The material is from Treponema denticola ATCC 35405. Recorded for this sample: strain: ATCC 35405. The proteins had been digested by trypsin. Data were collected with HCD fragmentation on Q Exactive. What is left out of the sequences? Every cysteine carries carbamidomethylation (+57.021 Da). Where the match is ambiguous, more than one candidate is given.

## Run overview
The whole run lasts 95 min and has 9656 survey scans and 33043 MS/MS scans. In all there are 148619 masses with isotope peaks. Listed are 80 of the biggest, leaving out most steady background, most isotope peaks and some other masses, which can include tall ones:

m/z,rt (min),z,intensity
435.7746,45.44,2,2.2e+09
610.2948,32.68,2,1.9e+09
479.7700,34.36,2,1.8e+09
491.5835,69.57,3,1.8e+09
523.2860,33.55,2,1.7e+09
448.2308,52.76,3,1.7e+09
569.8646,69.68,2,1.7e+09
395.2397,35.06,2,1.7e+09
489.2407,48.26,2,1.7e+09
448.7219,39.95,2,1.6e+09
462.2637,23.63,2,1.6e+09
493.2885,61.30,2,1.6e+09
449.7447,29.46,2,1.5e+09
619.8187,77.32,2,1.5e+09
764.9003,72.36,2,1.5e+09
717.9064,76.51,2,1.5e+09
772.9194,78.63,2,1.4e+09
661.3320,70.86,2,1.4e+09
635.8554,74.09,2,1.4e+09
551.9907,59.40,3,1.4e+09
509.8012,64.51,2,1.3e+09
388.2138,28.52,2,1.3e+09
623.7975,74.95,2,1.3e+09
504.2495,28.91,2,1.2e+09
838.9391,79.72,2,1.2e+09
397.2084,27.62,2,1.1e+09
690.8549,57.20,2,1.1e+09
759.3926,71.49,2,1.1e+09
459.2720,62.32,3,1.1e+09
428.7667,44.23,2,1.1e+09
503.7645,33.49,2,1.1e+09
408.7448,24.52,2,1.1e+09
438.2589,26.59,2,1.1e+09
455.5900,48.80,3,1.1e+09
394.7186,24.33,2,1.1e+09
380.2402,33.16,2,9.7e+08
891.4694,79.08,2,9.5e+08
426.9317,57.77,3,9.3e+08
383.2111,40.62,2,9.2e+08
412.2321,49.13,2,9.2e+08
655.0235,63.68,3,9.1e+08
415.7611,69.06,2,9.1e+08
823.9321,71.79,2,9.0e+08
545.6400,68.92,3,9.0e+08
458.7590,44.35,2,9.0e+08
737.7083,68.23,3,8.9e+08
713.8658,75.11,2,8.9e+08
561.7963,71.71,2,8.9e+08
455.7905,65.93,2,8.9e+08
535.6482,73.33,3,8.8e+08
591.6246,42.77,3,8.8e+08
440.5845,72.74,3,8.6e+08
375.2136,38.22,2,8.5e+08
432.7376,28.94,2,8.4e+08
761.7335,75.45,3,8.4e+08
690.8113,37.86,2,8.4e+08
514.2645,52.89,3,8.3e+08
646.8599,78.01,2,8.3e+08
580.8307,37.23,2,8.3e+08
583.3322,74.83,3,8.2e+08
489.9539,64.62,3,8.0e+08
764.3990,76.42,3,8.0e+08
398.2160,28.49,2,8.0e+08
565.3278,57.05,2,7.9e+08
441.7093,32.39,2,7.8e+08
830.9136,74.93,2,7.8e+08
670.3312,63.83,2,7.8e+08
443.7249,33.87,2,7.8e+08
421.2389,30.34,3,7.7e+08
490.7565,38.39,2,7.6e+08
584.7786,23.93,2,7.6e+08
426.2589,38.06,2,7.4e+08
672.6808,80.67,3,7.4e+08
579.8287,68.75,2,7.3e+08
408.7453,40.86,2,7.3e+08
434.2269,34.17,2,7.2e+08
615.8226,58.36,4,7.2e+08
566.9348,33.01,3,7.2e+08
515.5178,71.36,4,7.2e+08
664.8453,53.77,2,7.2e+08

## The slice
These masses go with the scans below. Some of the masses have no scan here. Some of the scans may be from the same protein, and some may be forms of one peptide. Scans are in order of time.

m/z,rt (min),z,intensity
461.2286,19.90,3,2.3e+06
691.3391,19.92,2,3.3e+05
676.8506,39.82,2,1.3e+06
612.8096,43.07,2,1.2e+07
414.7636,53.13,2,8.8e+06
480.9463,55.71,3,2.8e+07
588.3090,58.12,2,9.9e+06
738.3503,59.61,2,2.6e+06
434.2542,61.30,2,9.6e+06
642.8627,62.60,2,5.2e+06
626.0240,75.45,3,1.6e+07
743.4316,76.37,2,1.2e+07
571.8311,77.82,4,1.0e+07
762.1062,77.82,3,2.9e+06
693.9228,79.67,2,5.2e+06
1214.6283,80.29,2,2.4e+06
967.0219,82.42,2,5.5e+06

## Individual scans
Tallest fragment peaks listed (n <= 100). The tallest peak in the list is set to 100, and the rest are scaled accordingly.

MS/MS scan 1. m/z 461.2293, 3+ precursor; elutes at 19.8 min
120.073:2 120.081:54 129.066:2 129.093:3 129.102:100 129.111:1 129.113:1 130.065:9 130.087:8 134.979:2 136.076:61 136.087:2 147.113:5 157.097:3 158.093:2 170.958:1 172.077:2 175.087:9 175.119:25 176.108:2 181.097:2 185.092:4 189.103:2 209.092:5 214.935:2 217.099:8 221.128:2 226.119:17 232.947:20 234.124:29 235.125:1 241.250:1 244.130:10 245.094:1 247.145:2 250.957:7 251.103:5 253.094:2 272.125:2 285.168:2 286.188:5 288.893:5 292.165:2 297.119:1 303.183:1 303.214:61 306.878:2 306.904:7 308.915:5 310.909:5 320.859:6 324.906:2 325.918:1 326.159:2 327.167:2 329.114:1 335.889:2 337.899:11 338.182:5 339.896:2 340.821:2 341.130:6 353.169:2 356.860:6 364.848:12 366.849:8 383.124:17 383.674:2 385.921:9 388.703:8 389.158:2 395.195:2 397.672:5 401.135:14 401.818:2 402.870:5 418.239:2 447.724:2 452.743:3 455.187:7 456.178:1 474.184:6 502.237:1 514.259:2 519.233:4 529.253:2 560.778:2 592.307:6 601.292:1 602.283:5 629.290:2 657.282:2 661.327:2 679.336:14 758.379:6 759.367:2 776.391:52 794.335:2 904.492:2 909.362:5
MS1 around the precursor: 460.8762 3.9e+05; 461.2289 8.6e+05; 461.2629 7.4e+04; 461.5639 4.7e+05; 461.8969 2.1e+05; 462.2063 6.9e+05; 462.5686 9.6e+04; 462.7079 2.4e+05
Marked peaks: 120.081 -> immonium F | 129.113 -> immonium R | 158.093 -> y1-NH3 | 175.119 -> y1 | 234.124 -> a2 | 245.094 -> b2-NH3 | 272.125 -> PSS internal | 286.188 -> y2-NH3 | 303.214 -> y2 | 388.703 -> y7 2+ | 418.239 -> y3 | 452.743 -> y8 2+ | 474.184 -> PSSSD internal | 560.778 -> y10 2+ | 592.307 -> y5 | 602.283 -> PSSSDK internal | 661.327 -> y6-H2O | 679.336 -> y6 | 758.379 -> y7-H2O | 759.367 -> y7-NH3 | 776.391 -> y7 | 904.492 -> y8
Proposed sequence: NFTDKPSSSDKR
Reliability: almost certain
Competing matches: none found
Source protein: VWFA domain-containing protein (TDE_2296, Q73KC2)

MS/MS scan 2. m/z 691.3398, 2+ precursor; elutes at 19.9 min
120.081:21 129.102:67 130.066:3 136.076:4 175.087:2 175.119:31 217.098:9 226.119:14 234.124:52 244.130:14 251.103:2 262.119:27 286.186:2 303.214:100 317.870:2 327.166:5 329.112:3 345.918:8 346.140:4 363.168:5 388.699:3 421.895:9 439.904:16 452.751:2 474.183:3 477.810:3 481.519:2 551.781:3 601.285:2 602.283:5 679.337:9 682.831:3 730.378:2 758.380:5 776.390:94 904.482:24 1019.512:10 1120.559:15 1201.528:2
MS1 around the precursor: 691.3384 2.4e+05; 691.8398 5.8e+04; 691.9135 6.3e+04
The same neutral mass as scan 1, in a different charge state and at about the same time. Shared peaks include scan 1's y1, y2, y6, y7, y7 2+, y8 and y8 2+.
Marked peaks: 120.081 -> immonium F | 175.119 -> y1 | 234.124 -> a2 | 244.130 -> DK internal | 262.119 -> b2 | 286.186 -> y2-NH3 | 303.214 -> y2 | 346.140 -> b3-NH3 | 363.168 -> b3 | 388.699 -> y7 2+ | 452.751 -> y8 2+ | 474.183 -> PSSSD internal | 551.781 -> y10-H2O 2+ | 602.283 -> PSSSDK internal | 679.337 -> y6 | 682.831 -> parent-NH3 2+ | 758.380 -> y7-H2O | 776.390 -> y7 | 904.482 -> y8 | 1019.512 -> y9 | 1120.559 -> y10
Proposed sequence: NFTDKPSSSDKR
Reliability: almost certain
Competing matches: none found
Source protein: VWFA domain-containing protein (TDE_2296, Q73KC2)

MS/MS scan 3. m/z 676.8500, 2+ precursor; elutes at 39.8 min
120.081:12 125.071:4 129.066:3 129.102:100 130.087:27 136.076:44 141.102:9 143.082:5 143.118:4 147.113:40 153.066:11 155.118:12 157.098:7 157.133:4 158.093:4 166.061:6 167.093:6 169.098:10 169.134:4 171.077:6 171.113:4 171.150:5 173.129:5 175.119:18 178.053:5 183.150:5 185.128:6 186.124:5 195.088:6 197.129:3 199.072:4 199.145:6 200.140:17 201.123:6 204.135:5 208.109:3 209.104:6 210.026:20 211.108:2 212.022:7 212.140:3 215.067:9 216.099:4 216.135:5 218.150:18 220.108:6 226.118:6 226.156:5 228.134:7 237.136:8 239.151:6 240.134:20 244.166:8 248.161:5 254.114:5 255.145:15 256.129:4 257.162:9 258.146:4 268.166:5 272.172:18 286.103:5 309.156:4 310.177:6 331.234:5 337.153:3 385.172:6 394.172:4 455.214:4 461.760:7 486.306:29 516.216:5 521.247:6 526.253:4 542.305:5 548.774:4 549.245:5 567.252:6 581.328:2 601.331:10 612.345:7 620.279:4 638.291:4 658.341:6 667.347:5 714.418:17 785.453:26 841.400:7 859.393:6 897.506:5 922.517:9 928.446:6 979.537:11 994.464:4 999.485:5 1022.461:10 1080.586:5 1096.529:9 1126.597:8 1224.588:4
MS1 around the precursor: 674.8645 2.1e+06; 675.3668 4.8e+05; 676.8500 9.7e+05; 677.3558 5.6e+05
Marked peaks: 129.102 -> y1-H2O | 130.087 -> y1-NH3 | 136.076 -> immonium Y | 147.113 -> y1 | 169.098 -> b2-NH3 | 186.124 -> b2 | 200.140 -> y2-H2O | 201.123 -> y2-NH3 | 218.150 -> y2 | 226.118 -> GAP internal | 239.151 -> b3-H2O | 240.134 -> b3-NH3 | 256.129 -> PAS internal | 257.162 -> b3 | 331.234 -> y3 | 385.172 -> PASE internal | 516.216 -> PASEM internal | 548.774 -> y10 2+ | 581.328 -> y5 | 859.393 -> b9 | 928.446 -> y8 | 994.464 -> a10 | 999.485 -> y9 | 1022.461 -> b10 | 1096.529 -> y10 | 1224.588 -> y12
Proposed sequence: KGAPASEMSYLAK
Reliability: almost certain
Competing matches: none found
Source protein: VWFA domain-containing protein (TDE_2296, Q73KC2)

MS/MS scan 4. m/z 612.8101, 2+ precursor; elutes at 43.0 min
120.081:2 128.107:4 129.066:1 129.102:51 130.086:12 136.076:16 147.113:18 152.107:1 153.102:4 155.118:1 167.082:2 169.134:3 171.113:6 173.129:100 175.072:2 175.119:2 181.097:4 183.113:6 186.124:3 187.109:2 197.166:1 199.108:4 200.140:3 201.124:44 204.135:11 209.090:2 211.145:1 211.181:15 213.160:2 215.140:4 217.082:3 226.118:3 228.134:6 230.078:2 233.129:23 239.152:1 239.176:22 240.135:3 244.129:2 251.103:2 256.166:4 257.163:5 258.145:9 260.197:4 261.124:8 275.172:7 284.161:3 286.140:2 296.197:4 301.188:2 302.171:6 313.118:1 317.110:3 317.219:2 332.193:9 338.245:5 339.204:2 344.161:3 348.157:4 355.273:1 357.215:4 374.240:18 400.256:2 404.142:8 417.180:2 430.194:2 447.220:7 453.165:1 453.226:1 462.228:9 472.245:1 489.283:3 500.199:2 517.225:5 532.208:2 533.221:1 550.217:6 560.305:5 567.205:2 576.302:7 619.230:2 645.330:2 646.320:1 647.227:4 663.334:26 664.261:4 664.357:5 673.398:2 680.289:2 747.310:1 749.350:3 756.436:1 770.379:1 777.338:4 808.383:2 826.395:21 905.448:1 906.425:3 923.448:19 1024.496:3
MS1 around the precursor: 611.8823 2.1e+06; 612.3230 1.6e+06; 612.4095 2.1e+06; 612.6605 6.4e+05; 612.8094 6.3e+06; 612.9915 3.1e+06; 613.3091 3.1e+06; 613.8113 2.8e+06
Marked peaks: 129.102 -> y1-H2O | 130.086 -> y1-NH3 | 136.076 -> immonium Y | 147.113 -> y1 | 171.113 -> TP-CO internal | 173.129 -> a2 | 175.072 -> SS internal | 181.097 -> TP-H2O internal | 183.113 -> b2-H2O | 199.108 -> TP internal | 200.140 -> NI-CO internal | 201.124 -> b2 | 215.140 -> LT internal | 228.134 -> NI internal | 230.078 -> DN internal | 233.129 -> PY-CO internal | 251.103 -> YS internal | 260.197 -> y2 | 261.124 -> PY internal | 284.161 -> b3-H2O | 302.171 -> b3 | 317.110 -> SDN internal | 348.157 -> PYS internal | 357.215 -> y3-NH3 | 374.240 -> y3 | 404.142 -> SSDN internal | 430.194 -> SDNI internal | 453.165 -> YSSD internal | 453.226 -> y8-H2O 2+ | 462.228 -> y8 2+ | 472.245 -> y4-NH3 | 550.217 -> PYSSD internal | 576.302 -> y5 | 663.334 -> y6 | 664.261 -> PYSSDN internal | 808.383 -> y7-H2O | 826.395 -> y7 | 906.425 -> y8-NH3 | 923.448 -> y8 | 1024.496 -> y9
Proposed sequence: SLTPYSSDNIK
Reliability: almost certain
Competing matches: none found
Source protein: VWFA domain-containing protein (TDE_2296, Q73KC2)

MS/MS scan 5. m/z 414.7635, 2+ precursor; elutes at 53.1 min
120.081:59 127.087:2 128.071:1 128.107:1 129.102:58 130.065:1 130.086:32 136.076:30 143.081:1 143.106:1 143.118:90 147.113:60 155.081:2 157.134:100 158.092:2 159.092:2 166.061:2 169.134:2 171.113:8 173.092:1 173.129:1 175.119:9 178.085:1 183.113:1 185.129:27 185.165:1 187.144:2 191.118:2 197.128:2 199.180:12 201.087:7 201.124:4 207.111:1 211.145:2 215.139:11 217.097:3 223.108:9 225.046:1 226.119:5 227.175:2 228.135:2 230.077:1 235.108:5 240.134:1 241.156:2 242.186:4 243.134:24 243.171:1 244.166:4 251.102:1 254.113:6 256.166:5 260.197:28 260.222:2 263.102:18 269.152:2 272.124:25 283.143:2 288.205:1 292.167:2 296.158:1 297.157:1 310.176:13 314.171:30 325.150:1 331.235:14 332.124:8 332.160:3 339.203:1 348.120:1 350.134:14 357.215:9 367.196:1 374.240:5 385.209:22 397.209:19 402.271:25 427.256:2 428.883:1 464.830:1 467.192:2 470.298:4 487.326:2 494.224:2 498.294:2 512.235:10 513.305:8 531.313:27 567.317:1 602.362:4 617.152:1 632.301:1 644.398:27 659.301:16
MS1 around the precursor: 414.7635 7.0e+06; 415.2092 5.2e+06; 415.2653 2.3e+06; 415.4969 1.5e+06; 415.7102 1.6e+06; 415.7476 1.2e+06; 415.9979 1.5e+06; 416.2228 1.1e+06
Marked peaks: 129.102 -> y1-H2O | 130.086 -> y1-NH3 | 147.113 -> y1 | 157.134 -> a2 | 185.129 -> b2 | 242.186 -> y2-H2O | 243.171 -> y2-NH3 | 254.113 -> EAA-H2O internal | 256.166 -> AAL internal | 260.197 -> y2 | 272.124 -> EAA internal | 314.171 -> IEA internal | 331.235 -> y3 | 385.209 -> IEAA internal | 402.271 -> y4 | 427.256 -> b4 | 470.298 -> a5 | 498.294 -> b5 | 513.305 -> y5-H2O | 531.313 -> y5 | 644.398 -> y6
Proposed sequence: ALIEAALK
Reliability: almost certain
Competing matches: none found
Source protein: VWFA domain-containing protein (TDE_2296, Q73KC2)

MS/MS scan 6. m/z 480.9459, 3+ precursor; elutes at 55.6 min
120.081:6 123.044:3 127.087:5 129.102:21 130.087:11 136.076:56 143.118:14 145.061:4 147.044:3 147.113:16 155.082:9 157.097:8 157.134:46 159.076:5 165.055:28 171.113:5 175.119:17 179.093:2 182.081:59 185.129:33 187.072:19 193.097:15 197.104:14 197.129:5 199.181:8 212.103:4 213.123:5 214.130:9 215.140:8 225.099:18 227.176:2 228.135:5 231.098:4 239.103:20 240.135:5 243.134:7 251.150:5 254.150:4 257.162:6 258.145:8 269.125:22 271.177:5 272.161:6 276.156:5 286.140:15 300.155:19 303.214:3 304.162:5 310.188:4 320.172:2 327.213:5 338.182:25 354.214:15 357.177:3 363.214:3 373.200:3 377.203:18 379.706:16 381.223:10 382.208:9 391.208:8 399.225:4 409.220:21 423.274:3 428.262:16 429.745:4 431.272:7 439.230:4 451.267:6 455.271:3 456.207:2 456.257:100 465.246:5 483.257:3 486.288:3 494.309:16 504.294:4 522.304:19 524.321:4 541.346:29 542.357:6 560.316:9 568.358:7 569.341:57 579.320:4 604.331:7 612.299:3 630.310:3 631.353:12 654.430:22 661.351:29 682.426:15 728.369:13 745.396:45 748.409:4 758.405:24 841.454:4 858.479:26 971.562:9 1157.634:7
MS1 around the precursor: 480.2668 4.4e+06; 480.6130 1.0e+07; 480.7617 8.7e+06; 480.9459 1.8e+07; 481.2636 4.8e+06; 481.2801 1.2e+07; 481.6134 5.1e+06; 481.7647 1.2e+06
Marked peaks: 157.134 -> a2 | 175.119 -> y1 | 185.129 -> b2 | 303.214 -> y2 | 373.200 -> y6 2+ | 429.745 -> y7 2+ | 431.272 -> y3 | 486.288 -> y8 2+ | 560.316 -> y4 | 579.320 -> y10 2+ | 631.353 -> y5 | 728.369 -> y6-NH3 | 745.396 -> y6 | 841.454 -> y7-NH3 | 858.479 -> y7 | 971.562 -> y8 | 1157.634 -> y10
Proposed sequence: LAVGELINAEQKR
Reliability: almost certain
Competing matches: none found
Source protein: VWFA domain-containing protein (TDE_2296, Q73KC2)
Probable co-eluting peptide: GRIEILPGGGITEK, 3+, precursor 480.61. Ions: 147.113 -> y1 | 214.130 -> b2 | 276.156 -> y2 | 327.213 -> b3 | 377.203 -> y3 | 456.257 -> b4 | 569.341 -> b5 | 604.331 -> y6 | 661.351 -> y7 | 682.426 -> b6 | 758.405 -> y8

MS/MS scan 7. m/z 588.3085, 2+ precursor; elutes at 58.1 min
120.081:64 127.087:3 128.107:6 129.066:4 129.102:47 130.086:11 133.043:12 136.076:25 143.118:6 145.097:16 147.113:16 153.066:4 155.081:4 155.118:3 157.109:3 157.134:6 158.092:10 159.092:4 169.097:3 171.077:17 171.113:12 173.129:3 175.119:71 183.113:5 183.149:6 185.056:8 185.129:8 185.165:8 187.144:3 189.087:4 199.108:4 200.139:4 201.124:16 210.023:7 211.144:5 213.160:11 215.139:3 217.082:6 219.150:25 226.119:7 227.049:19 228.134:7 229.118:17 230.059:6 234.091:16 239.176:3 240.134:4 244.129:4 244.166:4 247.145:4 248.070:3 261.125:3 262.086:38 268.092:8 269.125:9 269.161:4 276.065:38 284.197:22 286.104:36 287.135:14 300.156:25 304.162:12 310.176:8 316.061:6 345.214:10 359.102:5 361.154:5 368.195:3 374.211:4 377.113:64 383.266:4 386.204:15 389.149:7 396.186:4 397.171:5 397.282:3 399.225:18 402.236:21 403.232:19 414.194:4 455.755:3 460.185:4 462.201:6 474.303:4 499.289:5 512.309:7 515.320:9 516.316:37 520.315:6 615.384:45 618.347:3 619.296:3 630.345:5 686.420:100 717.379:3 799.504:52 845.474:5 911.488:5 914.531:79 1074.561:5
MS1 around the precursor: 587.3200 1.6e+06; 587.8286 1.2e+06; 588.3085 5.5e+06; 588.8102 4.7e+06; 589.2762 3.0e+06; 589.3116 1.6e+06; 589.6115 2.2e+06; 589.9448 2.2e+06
Marked peaks: 133.043 -> immonium C(cam) | 143.118 -> AV-CO internal | 157.109 -> y1-H2O | 157.134 -> IA-CO internal | 158.092 -> y1-NH3 | 171.113 -> AV internal | 175.119 -> y1 | 185.129 -> IA internal | 185.165 -> VI-CO internal | 201.124 -> DI-CO internal | 213.160 -> VI internal | 229.118 -> DI internal | 234.091 -> a2 | 248.070 -> CD-CO internal | 262.086 -> b2 | 276.065 -> CD internal | 284.197 -> IAV internal | 287.135 -> y2-NH3 | 300.156 -> DIA internal | 304.162 -> y2 | 359.102 -> b3-H2O | 377.113 -> b3 | 383.266 -> AVIV internal | 386.204 -> y3-NH3 | 389.149 -> CDI internal | 397.282 -> IAVI internal | 399.225 -> DIAV internal | 403.232 -> y3 | 460.185 -> CDIA internal | 499.289 -> y4-NH3 | 516.316 -> y4 | 615.384 -> y5 | 686.420 -> y6 | 799.504 -> y7 | 914.531 -> y8 | 1074.561 -> y9
Proposed sequence: TCDIAVIVER
Reliability: almost certain
Competing matches: none found
Source protein: VWFA domain-containing protein (TDE_2296, Q73KC2)

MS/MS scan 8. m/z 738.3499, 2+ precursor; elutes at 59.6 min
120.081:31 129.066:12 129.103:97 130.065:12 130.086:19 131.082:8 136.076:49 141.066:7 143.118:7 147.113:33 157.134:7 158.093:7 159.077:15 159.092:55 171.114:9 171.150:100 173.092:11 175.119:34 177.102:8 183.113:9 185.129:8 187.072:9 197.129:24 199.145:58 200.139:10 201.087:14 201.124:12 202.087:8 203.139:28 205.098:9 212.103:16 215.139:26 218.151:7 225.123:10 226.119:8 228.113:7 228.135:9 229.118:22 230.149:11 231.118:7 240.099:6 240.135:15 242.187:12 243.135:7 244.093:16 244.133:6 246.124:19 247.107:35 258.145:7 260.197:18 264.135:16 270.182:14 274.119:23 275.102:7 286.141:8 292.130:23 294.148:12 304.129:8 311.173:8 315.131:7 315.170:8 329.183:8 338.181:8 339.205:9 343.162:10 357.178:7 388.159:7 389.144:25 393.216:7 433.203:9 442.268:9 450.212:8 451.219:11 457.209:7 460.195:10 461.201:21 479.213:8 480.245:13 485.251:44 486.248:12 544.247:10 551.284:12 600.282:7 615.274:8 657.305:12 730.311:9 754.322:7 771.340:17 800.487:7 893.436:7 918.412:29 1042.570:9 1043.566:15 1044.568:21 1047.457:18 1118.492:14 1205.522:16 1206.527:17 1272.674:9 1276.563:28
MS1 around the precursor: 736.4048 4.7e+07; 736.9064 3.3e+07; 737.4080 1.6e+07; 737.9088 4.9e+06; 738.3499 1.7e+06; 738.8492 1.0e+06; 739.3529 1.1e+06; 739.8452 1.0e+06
Marked peaks: 129.103 -> y1-H2O | 130.086 -> y1-NH3 | 136.076 -> immonium Y | 147.113 -> y1 | 230.149 -> y2-CH4SO | 264.135 -> a2 | 274.119 -> b2-H2O | 275.102 -> b2-NH3 | 292.130 -> b2 | 294.148 -> y2 | 388.159 -> b3-H2O | 389.144 -> b3-NH3 | 393.216 -> y3-CH4SO | 457.209 -> y3 | 479.213 -> y8 2+ | 480.245 -> y4-CH4SO | 544.247 -> y4 | 551.284 -> y5-CH4SO | 615.274 -> y5 | 730.311 -> b6-H2O | 893.436 -> y8-CH4SO
Proposed sequence: QYNLNDLASYM[+15.9949]K
Reliability: almost certain
Competing matches: none found
Source protein: VWFA domain-containing protein (TDE_2296, Q73KC2)

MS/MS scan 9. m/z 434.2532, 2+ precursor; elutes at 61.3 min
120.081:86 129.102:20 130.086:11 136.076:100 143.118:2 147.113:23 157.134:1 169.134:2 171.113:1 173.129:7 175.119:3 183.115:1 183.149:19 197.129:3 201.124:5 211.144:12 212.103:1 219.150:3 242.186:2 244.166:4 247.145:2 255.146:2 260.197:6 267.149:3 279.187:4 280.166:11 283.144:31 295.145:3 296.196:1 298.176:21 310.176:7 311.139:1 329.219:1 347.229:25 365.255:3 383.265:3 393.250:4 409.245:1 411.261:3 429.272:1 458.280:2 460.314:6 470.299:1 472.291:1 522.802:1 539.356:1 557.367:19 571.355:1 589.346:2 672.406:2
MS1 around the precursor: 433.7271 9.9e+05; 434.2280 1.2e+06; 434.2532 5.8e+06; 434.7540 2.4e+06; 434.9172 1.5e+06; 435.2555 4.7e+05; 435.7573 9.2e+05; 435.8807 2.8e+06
Marked peaks: 120.081 -> immonium F | 129.102 -> y1-H2O | 130.086 -> y1-NH3 | 136.076 -> immonium Y | 147.113 -> y1 | 173.129 -> IS-CO internal | 183.115 -> IS-H2O internal | 183.149 -> PI-CO internal | 201.124 -> IS internal | 211.144 -> PI internal | 242.186 -> y2-H2O | 260.197 -> y2 | 279.187 -> y5 2+ | 280.166 -> PIS-H2O internal | 283.144 -> a2 | 298.176 -> PIS internal | 311.139 -> b2 | 329.219 -> y3-H2O | 347.229 -> y3 | 411.261 -> PISL internal | 460.314 -> y4 | 539.356 -> y5-H2O | 557.367 -> y5
Proposed sequence: FYPISLK
Reliability: almost certain
Competing matches: none found
Source protein: VWFA domain-containing protein (TDE_2296, Q73KC2)

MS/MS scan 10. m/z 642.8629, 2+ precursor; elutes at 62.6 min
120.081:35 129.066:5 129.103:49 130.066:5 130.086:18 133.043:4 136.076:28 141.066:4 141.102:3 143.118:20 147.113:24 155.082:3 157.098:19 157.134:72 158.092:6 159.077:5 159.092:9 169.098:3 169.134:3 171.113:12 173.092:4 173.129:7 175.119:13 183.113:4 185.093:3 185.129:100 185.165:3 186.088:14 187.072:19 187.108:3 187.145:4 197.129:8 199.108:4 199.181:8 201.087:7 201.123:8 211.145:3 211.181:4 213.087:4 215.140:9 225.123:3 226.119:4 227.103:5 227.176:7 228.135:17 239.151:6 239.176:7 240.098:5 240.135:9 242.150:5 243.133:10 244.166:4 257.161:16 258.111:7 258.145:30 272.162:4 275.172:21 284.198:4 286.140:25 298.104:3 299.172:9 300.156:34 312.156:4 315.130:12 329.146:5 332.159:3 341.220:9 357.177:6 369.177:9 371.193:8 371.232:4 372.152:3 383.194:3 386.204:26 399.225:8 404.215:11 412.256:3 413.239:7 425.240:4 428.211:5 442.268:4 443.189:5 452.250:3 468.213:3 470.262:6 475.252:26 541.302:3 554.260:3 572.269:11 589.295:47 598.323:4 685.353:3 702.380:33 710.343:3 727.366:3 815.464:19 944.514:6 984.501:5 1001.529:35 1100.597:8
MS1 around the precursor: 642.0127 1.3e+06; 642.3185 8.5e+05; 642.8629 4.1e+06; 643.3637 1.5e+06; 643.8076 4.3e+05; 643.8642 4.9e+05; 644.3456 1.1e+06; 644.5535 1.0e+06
Against scan 6, the neutral mass is about 156.10 Da lighter. Shared peaks include scan 6's b2. Shifted by that mass: that scan's y2 to 147.113 (y1 here), y3 to 275.172 (y2 here), y4 to 404.215 (y3 here), y5 to 475.252 (y4 here), y6 to 589.295 (y5 here).
Marked peaks: 129.103 -> y1-H2O | 130.086 -> y1-NH3 | 143.118 -> AV-CO internal | 147.113 -> y1 | 157.098 -> VG internal | 157.134 -> a2 | 158.092 -> NA-CO internal | 159.077 -> GE-CO internal | 171.113 -> AV internal | 173.092 -> AE-CO internal | 185.129 -> b2 | 186.088 -> NA internal | 187.072 -> GE internal | 199.181 -> LI-CO internal | 201.087 -> AE internal | 215.140 -> EL-CO internal | 225.123 -> EL-H2O internal | 227.176 -> LI internal | 228.135 -> IN internal | 240.098 -> EQ-H2O internal | 243.133 -> EL internal | 257.161 -> y2-H2O | 258.111 -> EQ internal | 258.145 -> y2-NH3 | 275.172 -> y2 | 284.198 -> b3 | 286.140 -> VGE internal | 299.172 -> INA internal | 300.156 -> GEL internal | 315.130 -> NAE internal | 329.146 -> AEQ internal | 341.220 -> b4 | 357.177 -> AVGE internal | 386.204 -> y3-H2O | 399.225 -> VGEL internal | 404.215 -> y3 | 412.256 -> LINA internal | 413.239 -> GELI internal | 442.268 -> a5 | 443.189 -> NAEQ internal | 452.250 -> b5-H2O | 470.262 -> b5 | 475.252 -> y4 | 572.269 -> y5-NH3 | 589.295 -> y5 | 685.353 -> y6-NH3 | 702.380 -> y6 | 815.464 -> y7 | 944.514 -> y8 | 984.501 -> y9-NH3 | 1001.529 -> y9 | 1100.597 -> y10
Proposed sequence: LAVGELINAEQK
Reliability: almost certain
Competing matches: none found
Source protein: VWFA domain-containing protein (TDE_2296, Q73KC2)

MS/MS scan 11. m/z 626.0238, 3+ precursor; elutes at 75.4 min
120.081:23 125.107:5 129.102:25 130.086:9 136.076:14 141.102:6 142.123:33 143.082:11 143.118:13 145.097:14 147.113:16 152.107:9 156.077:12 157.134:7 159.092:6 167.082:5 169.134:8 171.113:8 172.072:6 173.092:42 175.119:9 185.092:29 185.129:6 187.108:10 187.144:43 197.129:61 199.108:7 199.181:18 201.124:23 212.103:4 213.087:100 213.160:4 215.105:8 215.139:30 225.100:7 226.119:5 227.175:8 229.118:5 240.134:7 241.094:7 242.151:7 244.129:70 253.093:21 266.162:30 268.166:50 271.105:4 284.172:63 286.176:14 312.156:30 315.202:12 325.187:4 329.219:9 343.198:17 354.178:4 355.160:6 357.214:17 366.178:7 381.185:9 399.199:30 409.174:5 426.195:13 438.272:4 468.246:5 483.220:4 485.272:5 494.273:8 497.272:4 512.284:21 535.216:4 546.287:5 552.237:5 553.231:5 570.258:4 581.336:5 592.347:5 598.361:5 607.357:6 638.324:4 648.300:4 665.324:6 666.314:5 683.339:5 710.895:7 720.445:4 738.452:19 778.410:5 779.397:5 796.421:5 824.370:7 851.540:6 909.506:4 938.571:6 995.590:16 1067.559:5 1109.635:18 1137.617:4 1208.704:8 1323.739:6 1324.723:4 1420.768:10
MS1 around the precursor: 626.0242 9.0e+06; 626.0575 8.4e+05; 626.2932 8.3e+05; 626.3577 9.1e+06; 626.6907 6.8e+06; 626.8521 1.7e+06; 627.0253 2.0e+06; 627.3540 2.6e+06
Marked peaks: 129.102 -> y1-H2O | 130.086 -> y1-NH3 | 147.113 -> y1 | 187.144 -> a2 | 197.129 -> b2-H2O | 215.139 -> b2 | 226.119 -> TAA-H2O internal | 242.151 -> AAV internal | 244.129 -> TAA internal | 266.162 -> y2-H2O | 268.166 -> b3-H2O | 284.172 -> y2 | 286.176 -> b3 | 312.156 -> VPD internal | 329.219 -> a4 | 343.198 -> TAAV internal | 357.214 -> b4 | 366.178 -> IDH internal | 381.185 -> y3-H2O | 399.199 -> y3 | 438.272 -> b5-H2O | 483.220 -> PDVNG internal | 494.273 -> y4-H2O | 512.284 -> y4 | 607.357 -> y5-H2O | 710.895 -> y13 2+ | 720.445 -> y6-H2O | 738.452 -> y6 | 851.540 -> y7 | 938.571 -> y8 | 995.590 -> y9 | 1109.635 -> y10 | 1208.704 -> y11 | 1323.739 -> y12
Proposed sequence: ITAAVPDVNGSLLLIDHK
Reliability: almost certain
Competing matches: none found
Source protein: VWFA domain-containing protein (TDE_2296, Q73KC2)

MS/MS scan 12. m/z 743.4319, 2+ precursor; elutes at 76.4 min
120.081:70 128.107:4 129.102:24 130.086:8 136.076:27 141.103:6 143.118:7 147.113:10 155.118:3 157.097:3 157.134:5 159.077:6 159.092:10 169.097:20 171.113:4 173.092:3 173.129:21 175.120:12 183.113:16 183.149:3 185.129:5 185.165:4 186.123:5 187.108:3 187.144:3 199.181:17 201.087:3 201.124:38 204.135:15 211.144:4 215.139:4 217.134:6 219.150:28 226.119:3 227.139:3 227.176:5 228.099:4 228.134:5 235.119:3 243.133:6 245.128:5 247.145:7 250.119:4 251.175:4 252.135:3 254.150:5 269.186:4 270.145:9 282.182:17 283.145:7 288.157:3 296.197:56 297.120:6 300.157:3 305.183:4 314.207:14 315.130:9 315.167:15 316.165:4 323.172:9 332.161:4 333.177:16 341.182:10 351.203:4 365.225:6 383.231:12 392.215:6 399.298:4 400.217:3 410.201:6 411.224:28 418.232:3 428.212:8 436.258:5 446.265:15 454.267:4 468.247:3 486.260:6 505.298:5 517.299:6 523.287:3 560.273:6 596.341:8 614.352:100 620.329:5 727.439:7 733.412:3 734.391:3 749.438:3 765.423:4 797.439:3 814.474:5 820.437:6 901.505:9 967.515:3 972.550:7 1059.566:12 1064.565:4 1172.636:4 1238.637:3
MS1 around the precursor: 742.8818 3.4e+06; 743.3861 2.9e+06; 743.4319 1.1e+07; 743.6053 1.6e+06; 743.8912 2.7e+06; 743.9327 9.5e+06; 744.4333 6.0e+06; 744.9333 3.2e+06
Marked peaks: 129.102 -> y1-H2O | 130.086 -> y1-NH3 | 141.103 -> PA-CO internal | 147.113 -> y1 | 157.134 -> AL-CO internal | 159.077 -> SA internal | 169.097 -> PA internal | 173.129 -> a2 | 183.113 -> b2-H2O | 183.149 -> IP-CO internal | 185.129 -> AL internal | 186.123 -> y2-H2O | 187.108 -> y2-NH3 | 199.181 -> LI-CO internal | 201.124 -> b2 | 204.135 -> y2 | 211.144 -> IP internal | 215.139 -> LE-CO internal | 227.176 -> LI internal | 243.133 -> LE internal | 270.145 -> SSI-H2O internal | 282.182 -> IPA internal | 288.157 -> SSI internal | 296.197 -> b3-H2O | 300.157 -> LEG internal | 314.207 -> b3 | 315.167 -> y3-H2O | 333.177 -> y3 | 411.224 -> PALE internal | 446.265 -> y4 | 468.247 -> PALEG internal | 517.299 -> y5 | 596.341 -> y6-H2O | 614.352 -> y6 | 727.439 -> y7 | 797.439 -> y8-NH3 | 814.474 -> y8 | 901.505 -> y9 | 972.550 -> y10 | 1059.566 -> y11 | 1172.636 -> y12
Proposed sequence: ISLISASSIPALEGK
Reliability: almost certain
Competing matches: none found
Source protein: VWFA domain-containing protein (TDE_2296, Q73KC2)

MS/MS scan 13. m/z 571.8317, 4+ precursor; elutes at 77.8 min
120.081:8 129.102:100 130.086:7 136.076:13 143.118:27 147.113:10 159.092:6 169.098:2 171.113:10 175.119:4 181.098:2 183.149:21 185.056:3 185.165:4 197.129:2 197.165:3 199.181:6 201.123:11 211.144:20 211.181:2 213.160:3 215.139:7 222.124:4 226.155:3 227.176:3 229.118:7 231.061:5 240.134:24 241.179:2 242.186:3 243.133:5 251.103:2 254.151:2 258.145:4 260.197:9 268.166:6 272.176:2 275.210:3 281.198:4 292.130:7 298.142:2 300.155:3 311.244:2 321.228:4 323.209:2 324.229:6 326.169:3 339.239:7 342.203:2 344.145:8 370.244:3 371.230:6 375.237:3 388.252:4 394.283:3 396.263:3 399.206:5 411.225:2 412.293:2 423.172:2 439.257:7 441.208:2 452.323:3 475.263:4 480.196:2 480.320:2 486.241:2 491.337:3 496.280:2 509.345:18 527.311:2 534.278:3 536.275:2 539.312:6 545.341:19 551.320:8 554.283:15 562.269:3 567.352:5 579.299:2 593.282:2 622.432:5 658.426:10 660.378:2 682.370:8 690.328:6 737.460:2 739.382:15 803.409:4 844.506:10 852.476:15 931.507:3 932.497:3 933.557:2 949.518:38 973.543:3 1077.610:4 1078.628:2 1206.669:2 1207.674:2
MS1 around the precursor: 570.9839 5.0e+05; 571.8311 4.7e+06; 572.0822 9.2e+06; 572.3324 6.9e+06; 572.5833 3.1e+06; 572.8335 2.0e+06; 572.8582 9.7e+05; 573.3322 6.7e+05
Marked peaks: 129.102 -> y1-H2O | 130.086 -> y1-NH3 | 136.076 -> immonium Y | 143.118 -> a2 | 147.113 -> y1 | 171.113 -> b2 | 242.186 -> y2-H2O | 260.197 -> y2 | 268.166 -> PLG internal | 281.198 -> b3-H2O | 324.229 -> PLI internal | 339.239 -> LKP internal | 342.203 -> LID internal | 344.145 -> IDD internal | 370.244 -> y3-H2O | 371.230 -> y3-NH3 | 388.252 -> y3 | 396.263 -> b4 | 399.206 -> PLGM internal | 423.172 -> MYQ internal | 439.257 -> PLID internal | 452.323 -> LKPL internal | 475.263 -> y8 2+ | 491.337 -> b5-H2O | 509.345 -> b5 | 539.312 -> y9 2+ | 551.320 -> y4 | 554.283 -> PLIDD internal | 562.269 -> PLGMY internal | 622.432 -> b6 | 660.378 -> y11 2+ | 682.370 -> y5 | 690.328 -> PLGMYQ internal | 737.460 -> b7 | 739.382 -> y6 | 852.476 -> b8 | 932.497 -> y8-NH3 | 949.518 -> y8 | 1077.610 -> y9 | 1206.669 -> y10 | 1207.674 -> b11
Proposed sequence: GLKPLIDDIIEKPLGMYQLK
Reliability: almost certain
Competing matches: none found
Source protein: VWFA domain-containing protein (TDE_2296, Q73KC2)

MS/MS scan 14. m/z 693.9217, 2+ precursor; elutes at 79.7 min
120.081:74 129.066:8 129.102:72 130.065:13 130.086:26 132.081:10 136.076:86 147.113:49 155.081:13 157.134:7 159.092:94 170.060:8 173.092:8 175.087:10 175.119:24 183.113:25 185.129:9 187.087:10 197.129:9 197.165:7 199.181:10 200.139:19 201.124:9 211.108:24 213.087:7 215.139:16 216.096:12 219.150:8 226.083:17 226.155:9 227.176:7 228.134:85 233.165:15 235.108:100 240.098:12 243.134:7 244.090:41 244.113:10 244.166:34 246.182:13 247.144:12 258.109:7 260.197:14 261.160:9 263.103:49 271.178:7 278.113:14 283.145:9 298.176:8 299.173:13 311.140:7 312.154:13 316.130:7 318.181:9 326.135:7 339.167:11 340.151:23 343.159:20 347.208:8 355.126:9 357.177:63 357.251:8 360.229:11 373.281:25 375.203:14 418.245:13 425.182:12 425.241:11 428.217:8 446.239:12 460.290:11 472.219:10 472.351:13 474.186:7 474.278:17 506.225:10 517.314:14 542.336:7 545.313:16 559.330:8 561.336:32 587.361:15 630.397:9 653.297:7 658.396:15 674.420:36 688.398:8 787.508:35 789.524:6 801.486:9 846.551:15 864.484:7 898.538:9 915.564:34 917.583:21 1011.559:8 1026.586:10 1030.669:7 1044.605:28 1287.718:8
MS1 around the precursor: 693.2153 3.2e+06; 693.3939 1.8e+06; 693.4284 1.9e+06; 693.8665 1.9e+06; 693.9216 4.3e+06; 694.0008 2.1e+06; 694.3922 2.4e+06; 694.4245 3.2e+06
Marked peaks: 120.081 -> immonium F | 129.102 -> y1-H2O | 130.086 -> y1-NH3 | 147.113 -> y1 | 200.139 -> a2 | 211.108 -> b2-NH3 | 228.134 -> b2 | 260.197 -> y2 | 299.173 -> LAGG internal | 318.181 -> GLF internal | 339.167 -> b3-H2O | 340.151 -> b3-NH3 | 357.177 -> b3 | 360.229 -> LFV internal | 373.281 -> y3 | 375.203 -> GGLF internal | 428.217 -> NELA internal | 472.351 -> y4 | 789.524 -> y7 | 846.551 -> y8 | 917.583 -> y9 | 1030.669 -> y10
Proposed sequence: INELAGGLFVLIK
Reliability: almost certain
Competing matches: none found
Source protein: VWFA domain-containing protein (TDE_2296, Q73KC2)

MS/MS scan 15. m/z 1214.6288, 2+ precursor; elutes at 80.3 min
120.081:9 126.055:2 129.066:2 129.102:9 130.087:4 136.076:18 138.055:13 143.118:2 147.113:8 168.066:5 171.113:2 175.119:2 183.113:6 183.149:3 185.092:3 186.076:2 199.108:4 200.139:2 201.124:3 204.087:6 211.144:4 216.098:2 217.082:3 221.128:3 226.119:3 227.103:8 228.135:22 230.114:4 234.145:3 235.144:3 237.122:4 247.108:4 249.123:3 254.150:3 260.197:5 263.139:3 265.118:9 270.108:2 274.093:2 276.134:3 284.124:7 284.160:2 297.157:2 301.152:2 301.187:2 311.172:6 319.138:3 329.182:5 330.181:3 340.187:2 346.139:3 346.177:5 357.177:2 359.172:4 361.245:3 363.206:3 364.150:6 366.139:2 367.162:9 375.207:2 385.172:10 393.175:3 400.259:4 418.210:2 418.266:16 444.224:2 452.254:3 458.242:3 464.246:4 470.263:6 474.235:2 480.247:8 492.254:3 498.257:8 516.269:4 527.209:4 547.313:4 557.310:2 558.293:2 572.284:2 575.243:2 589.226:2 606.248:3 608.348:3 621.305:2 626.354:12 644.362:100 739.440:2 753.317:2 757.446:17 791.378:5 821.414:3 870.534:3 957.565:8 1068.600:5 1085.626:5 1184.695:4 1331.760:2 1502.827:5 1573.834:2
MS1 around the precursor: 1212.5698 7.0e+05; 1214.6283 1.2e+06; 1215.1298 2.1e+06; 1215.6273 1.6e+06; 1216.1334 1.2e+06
Marked peaks: 120.081 -> immonium F | 129.066 -> b2 | 129.102 -> y1-H2O | 130.087 -> y1-NH3 | 136.076 -> immonium Y | 143.118 -> AV-CO internal | 147.113 -> y1 | 171.113 -> AV internal | 183.113 -> SL-H2O internal | 183.149 -> LP-CO internal | 199.108 -> PE-CO internal | 200.139 -> a3 | 201.124 -> SL internal | 211.144 -> LP internal | 216.098 -> QS internal | 217.082 -> DT internal | 221.128 -> TF-CO internal | 227.103 -> PE internal | 228.135 -> b3 | 230.114 -> TAG internal | 235.144 -> VY-CO internal | 237.122 -> YT-CO internal | 247.108 -> YT-H2O internal | 249.123 -> TF internal | 260.197 -> y2 | 263.139 -> VY internal | 265.118 -> YT internal | 284.124 -> PEG internal | 311.172 -> QSL-H2O internal | 319.138 -> GNF internal | 329.182 -> QSL internal | 340.187 -> LPE internal | 346.139 -> TFD-H2O internal | 361.245 -> y3 | 364.150 -> TFD internal | 385.172 -> PEGT internal | 400.259 -> y4-H2O | 418.210 -> GNFV internal | 418.266 -> y4 | 474.235 -> b5-H2O | 498.257 -> PEGTL internal | 547.313 -> y5 | 621.305 -> b6-H2O | 626.354 -> y6-H2O | 644.362 -> y6 | 739.440 -> y7-H2O | 757.446 -> y7 | 870.534 -> y8 | 957.565 -> y9 | 1068.600 -> y10-NH3 | 1085.626 -> y10 | 1184.695 -> y11 | 1331.760 -> y12 | 1502.827 -> y14
Proposed sequence: GAVYTFDTAGNFVQSLLPEGTLK
Reliability: highly likely
Competing matches: none found
Source protein: VWFA domain-containing protein (TDE_2296, Q73KC2)

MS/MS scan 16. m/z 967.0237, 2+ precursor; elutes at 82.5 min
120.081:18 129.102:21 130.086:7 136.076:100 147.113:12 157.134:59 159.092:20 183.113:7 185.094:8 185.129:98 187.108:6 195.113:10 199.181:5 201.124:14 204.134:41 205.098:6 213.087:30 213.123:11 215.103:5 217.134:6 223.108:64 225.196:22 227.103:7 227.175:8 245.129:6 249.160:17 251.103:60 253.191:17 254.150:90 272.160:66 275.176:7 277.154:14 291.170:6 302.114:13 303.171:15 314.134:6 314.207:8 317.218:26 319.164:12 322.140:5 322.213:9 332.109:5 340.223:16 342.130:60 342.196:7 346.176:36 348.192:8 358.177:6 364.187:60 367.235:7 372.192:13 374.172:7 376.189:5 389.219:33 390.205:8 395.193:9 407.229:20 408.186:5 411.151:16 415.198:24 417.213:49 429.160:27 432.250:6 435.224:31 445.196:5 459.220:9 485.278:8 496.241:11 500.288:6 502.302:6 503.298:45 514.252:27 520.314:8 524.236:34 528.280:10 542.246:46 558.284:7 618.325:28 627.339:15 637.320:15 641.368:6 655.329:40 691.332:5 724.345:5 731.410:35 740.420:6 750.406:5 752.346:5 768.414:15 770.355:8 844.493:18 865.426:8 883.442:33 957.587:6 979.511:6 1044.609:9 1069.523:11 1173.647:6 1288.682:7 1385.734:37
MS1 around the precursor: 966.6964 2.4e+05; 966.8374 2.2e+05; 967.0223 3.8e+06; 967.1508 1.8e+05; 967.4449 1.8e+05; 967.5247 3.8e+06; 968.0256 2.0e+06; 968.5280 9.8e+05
Marked peaks: 129.102 -> y1-H2O | 130.086 -> y1-NH3 | 136.076 -> immonium Y | 147.113 -> y1 | 157.134 -> a2 | 159.092 -> immonium W | 183.113 -> LS-H2O internal | 185.094 -> PD-CO internal | 185.129 -> b2 | 187.108 -> y2-NH3 | 199.181 -> LI-CO internal | 201.124 -> LS internal | 204.134 -> y2 | 213.087 -> PD internal | 223.108 -> SY-CO internal | 227.175 -> LI internal | 249.160 -> YL-CO internal | 251.103 -> SY internal | 254.150 -> b3-H2O | 272.160 -> b3 | 277.154 -> YL internal | 302.114 -> DW internal | 314.207 -> SLI internal | 317.218 -> y3 | 332.109 -> DES internal | 342.130 -> PDE internal | 346.176 -> LSY-H2O internal | 364.187 -> LSY internal | 407.229 -> a4 | 415.198 -> LDW internal | 417.213 -> b4-H2O | 429.160 -> PDES internal | 435.224 -> b4 | 445.196 -> DESL internal | 503.298 -> y4 | 528.280 -> ILDW internal | 542.246 -> PDESL internal | 618.325 -> y5 | 655.329 -> PDESLI internal | 731.410 -> y6 | 844.493 -> y7 | 1044.609 -> y9 | 1173.647 -> y10 | 1288.682 -> y11 | 1385.734 -> y12
Proposed sequence: ALSYLPDESLILDWLGK
Reliability: almost certain
Competing matches: none found
Source protein: VWFA domain-containing protein (TDE_2296, Q73KC2)

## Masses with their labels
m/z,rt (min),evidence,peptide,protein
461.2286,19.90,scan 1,NFTDKPSSSDKR,VWFA domain-containing protein (Q73KC2)
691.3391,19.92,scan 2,NFTDKPSSSDKR,VWFA domain-containing protein (Q73KC2)
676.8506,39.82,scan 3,KGAPASEMSYLAK,VWFA domain-containing protein (Q73KC2)
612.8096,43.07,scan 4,SLTPYSSDNIK,VWFA domain-containing protein (Q73KC2)
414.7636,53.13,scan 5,ALIEAALK,VWFA domain-containing protein (Q73KC2)
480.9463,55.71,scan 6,LAVGELINAEQKR,VWFA domain-containing protein (Q73KC2)
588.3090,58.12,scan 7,TCDIAVIVER,VWFA domain-containing protein (Q73KC2)
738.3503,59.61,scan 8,QYNLNDLASYM[+15.9949]K,VWFA domain-containing protein (Q73KC2)
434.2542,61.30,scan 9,FYPISLK,VWFA domain-containing protein (Q73KC2)
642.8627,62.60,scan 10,LAVGELINAEQK,VWFA domain-containing protein (Q73KC2)
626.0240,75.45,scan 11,ITAAVPDVNGSLLLIDHK,VWFA domain-containing protein (Q73KC2)
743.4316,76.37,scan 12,ISLISASSIPALEGK,VWFA domain-containing protein (Q73KC2)
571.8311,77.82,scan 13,GLKPLIDDIIEKPLGMYQLK,VWFA domain-containing protein (Q73KC2)
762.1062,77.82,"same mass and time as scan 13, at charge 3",GLKPLIDDIIEKPLGMYQLK,VWFA domain-containing protein (Q73KC2)
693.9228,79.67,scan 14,INELAGGLFVLIK,VWFA domain-containing protein (Q73KC2)
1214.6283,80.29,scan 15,GAVYTFDTAGNFVQSLLPEGTLK,VWFA domain-containing protein (Q73KC2)
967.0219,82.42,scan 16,ALSYLPDESLILDWLGK,VWFA domain-containing protein (Q73KC2)

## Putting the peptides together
- Scans 1, 2, 3, 4, 5, 6, 7, 8, 9, 10, 11, 12, 13, 14, 15 and 16: 15 peptides of VWFA domain-containing protein (TDE_2296, Q73KC2). These scans cover residues 28-39, 67-83, 123-133, 309-331, 374-391, 401-413, 468-477, 486-493, 505-519, 548-560, 577-588, 594-613 and 627-646 of its 684 residues.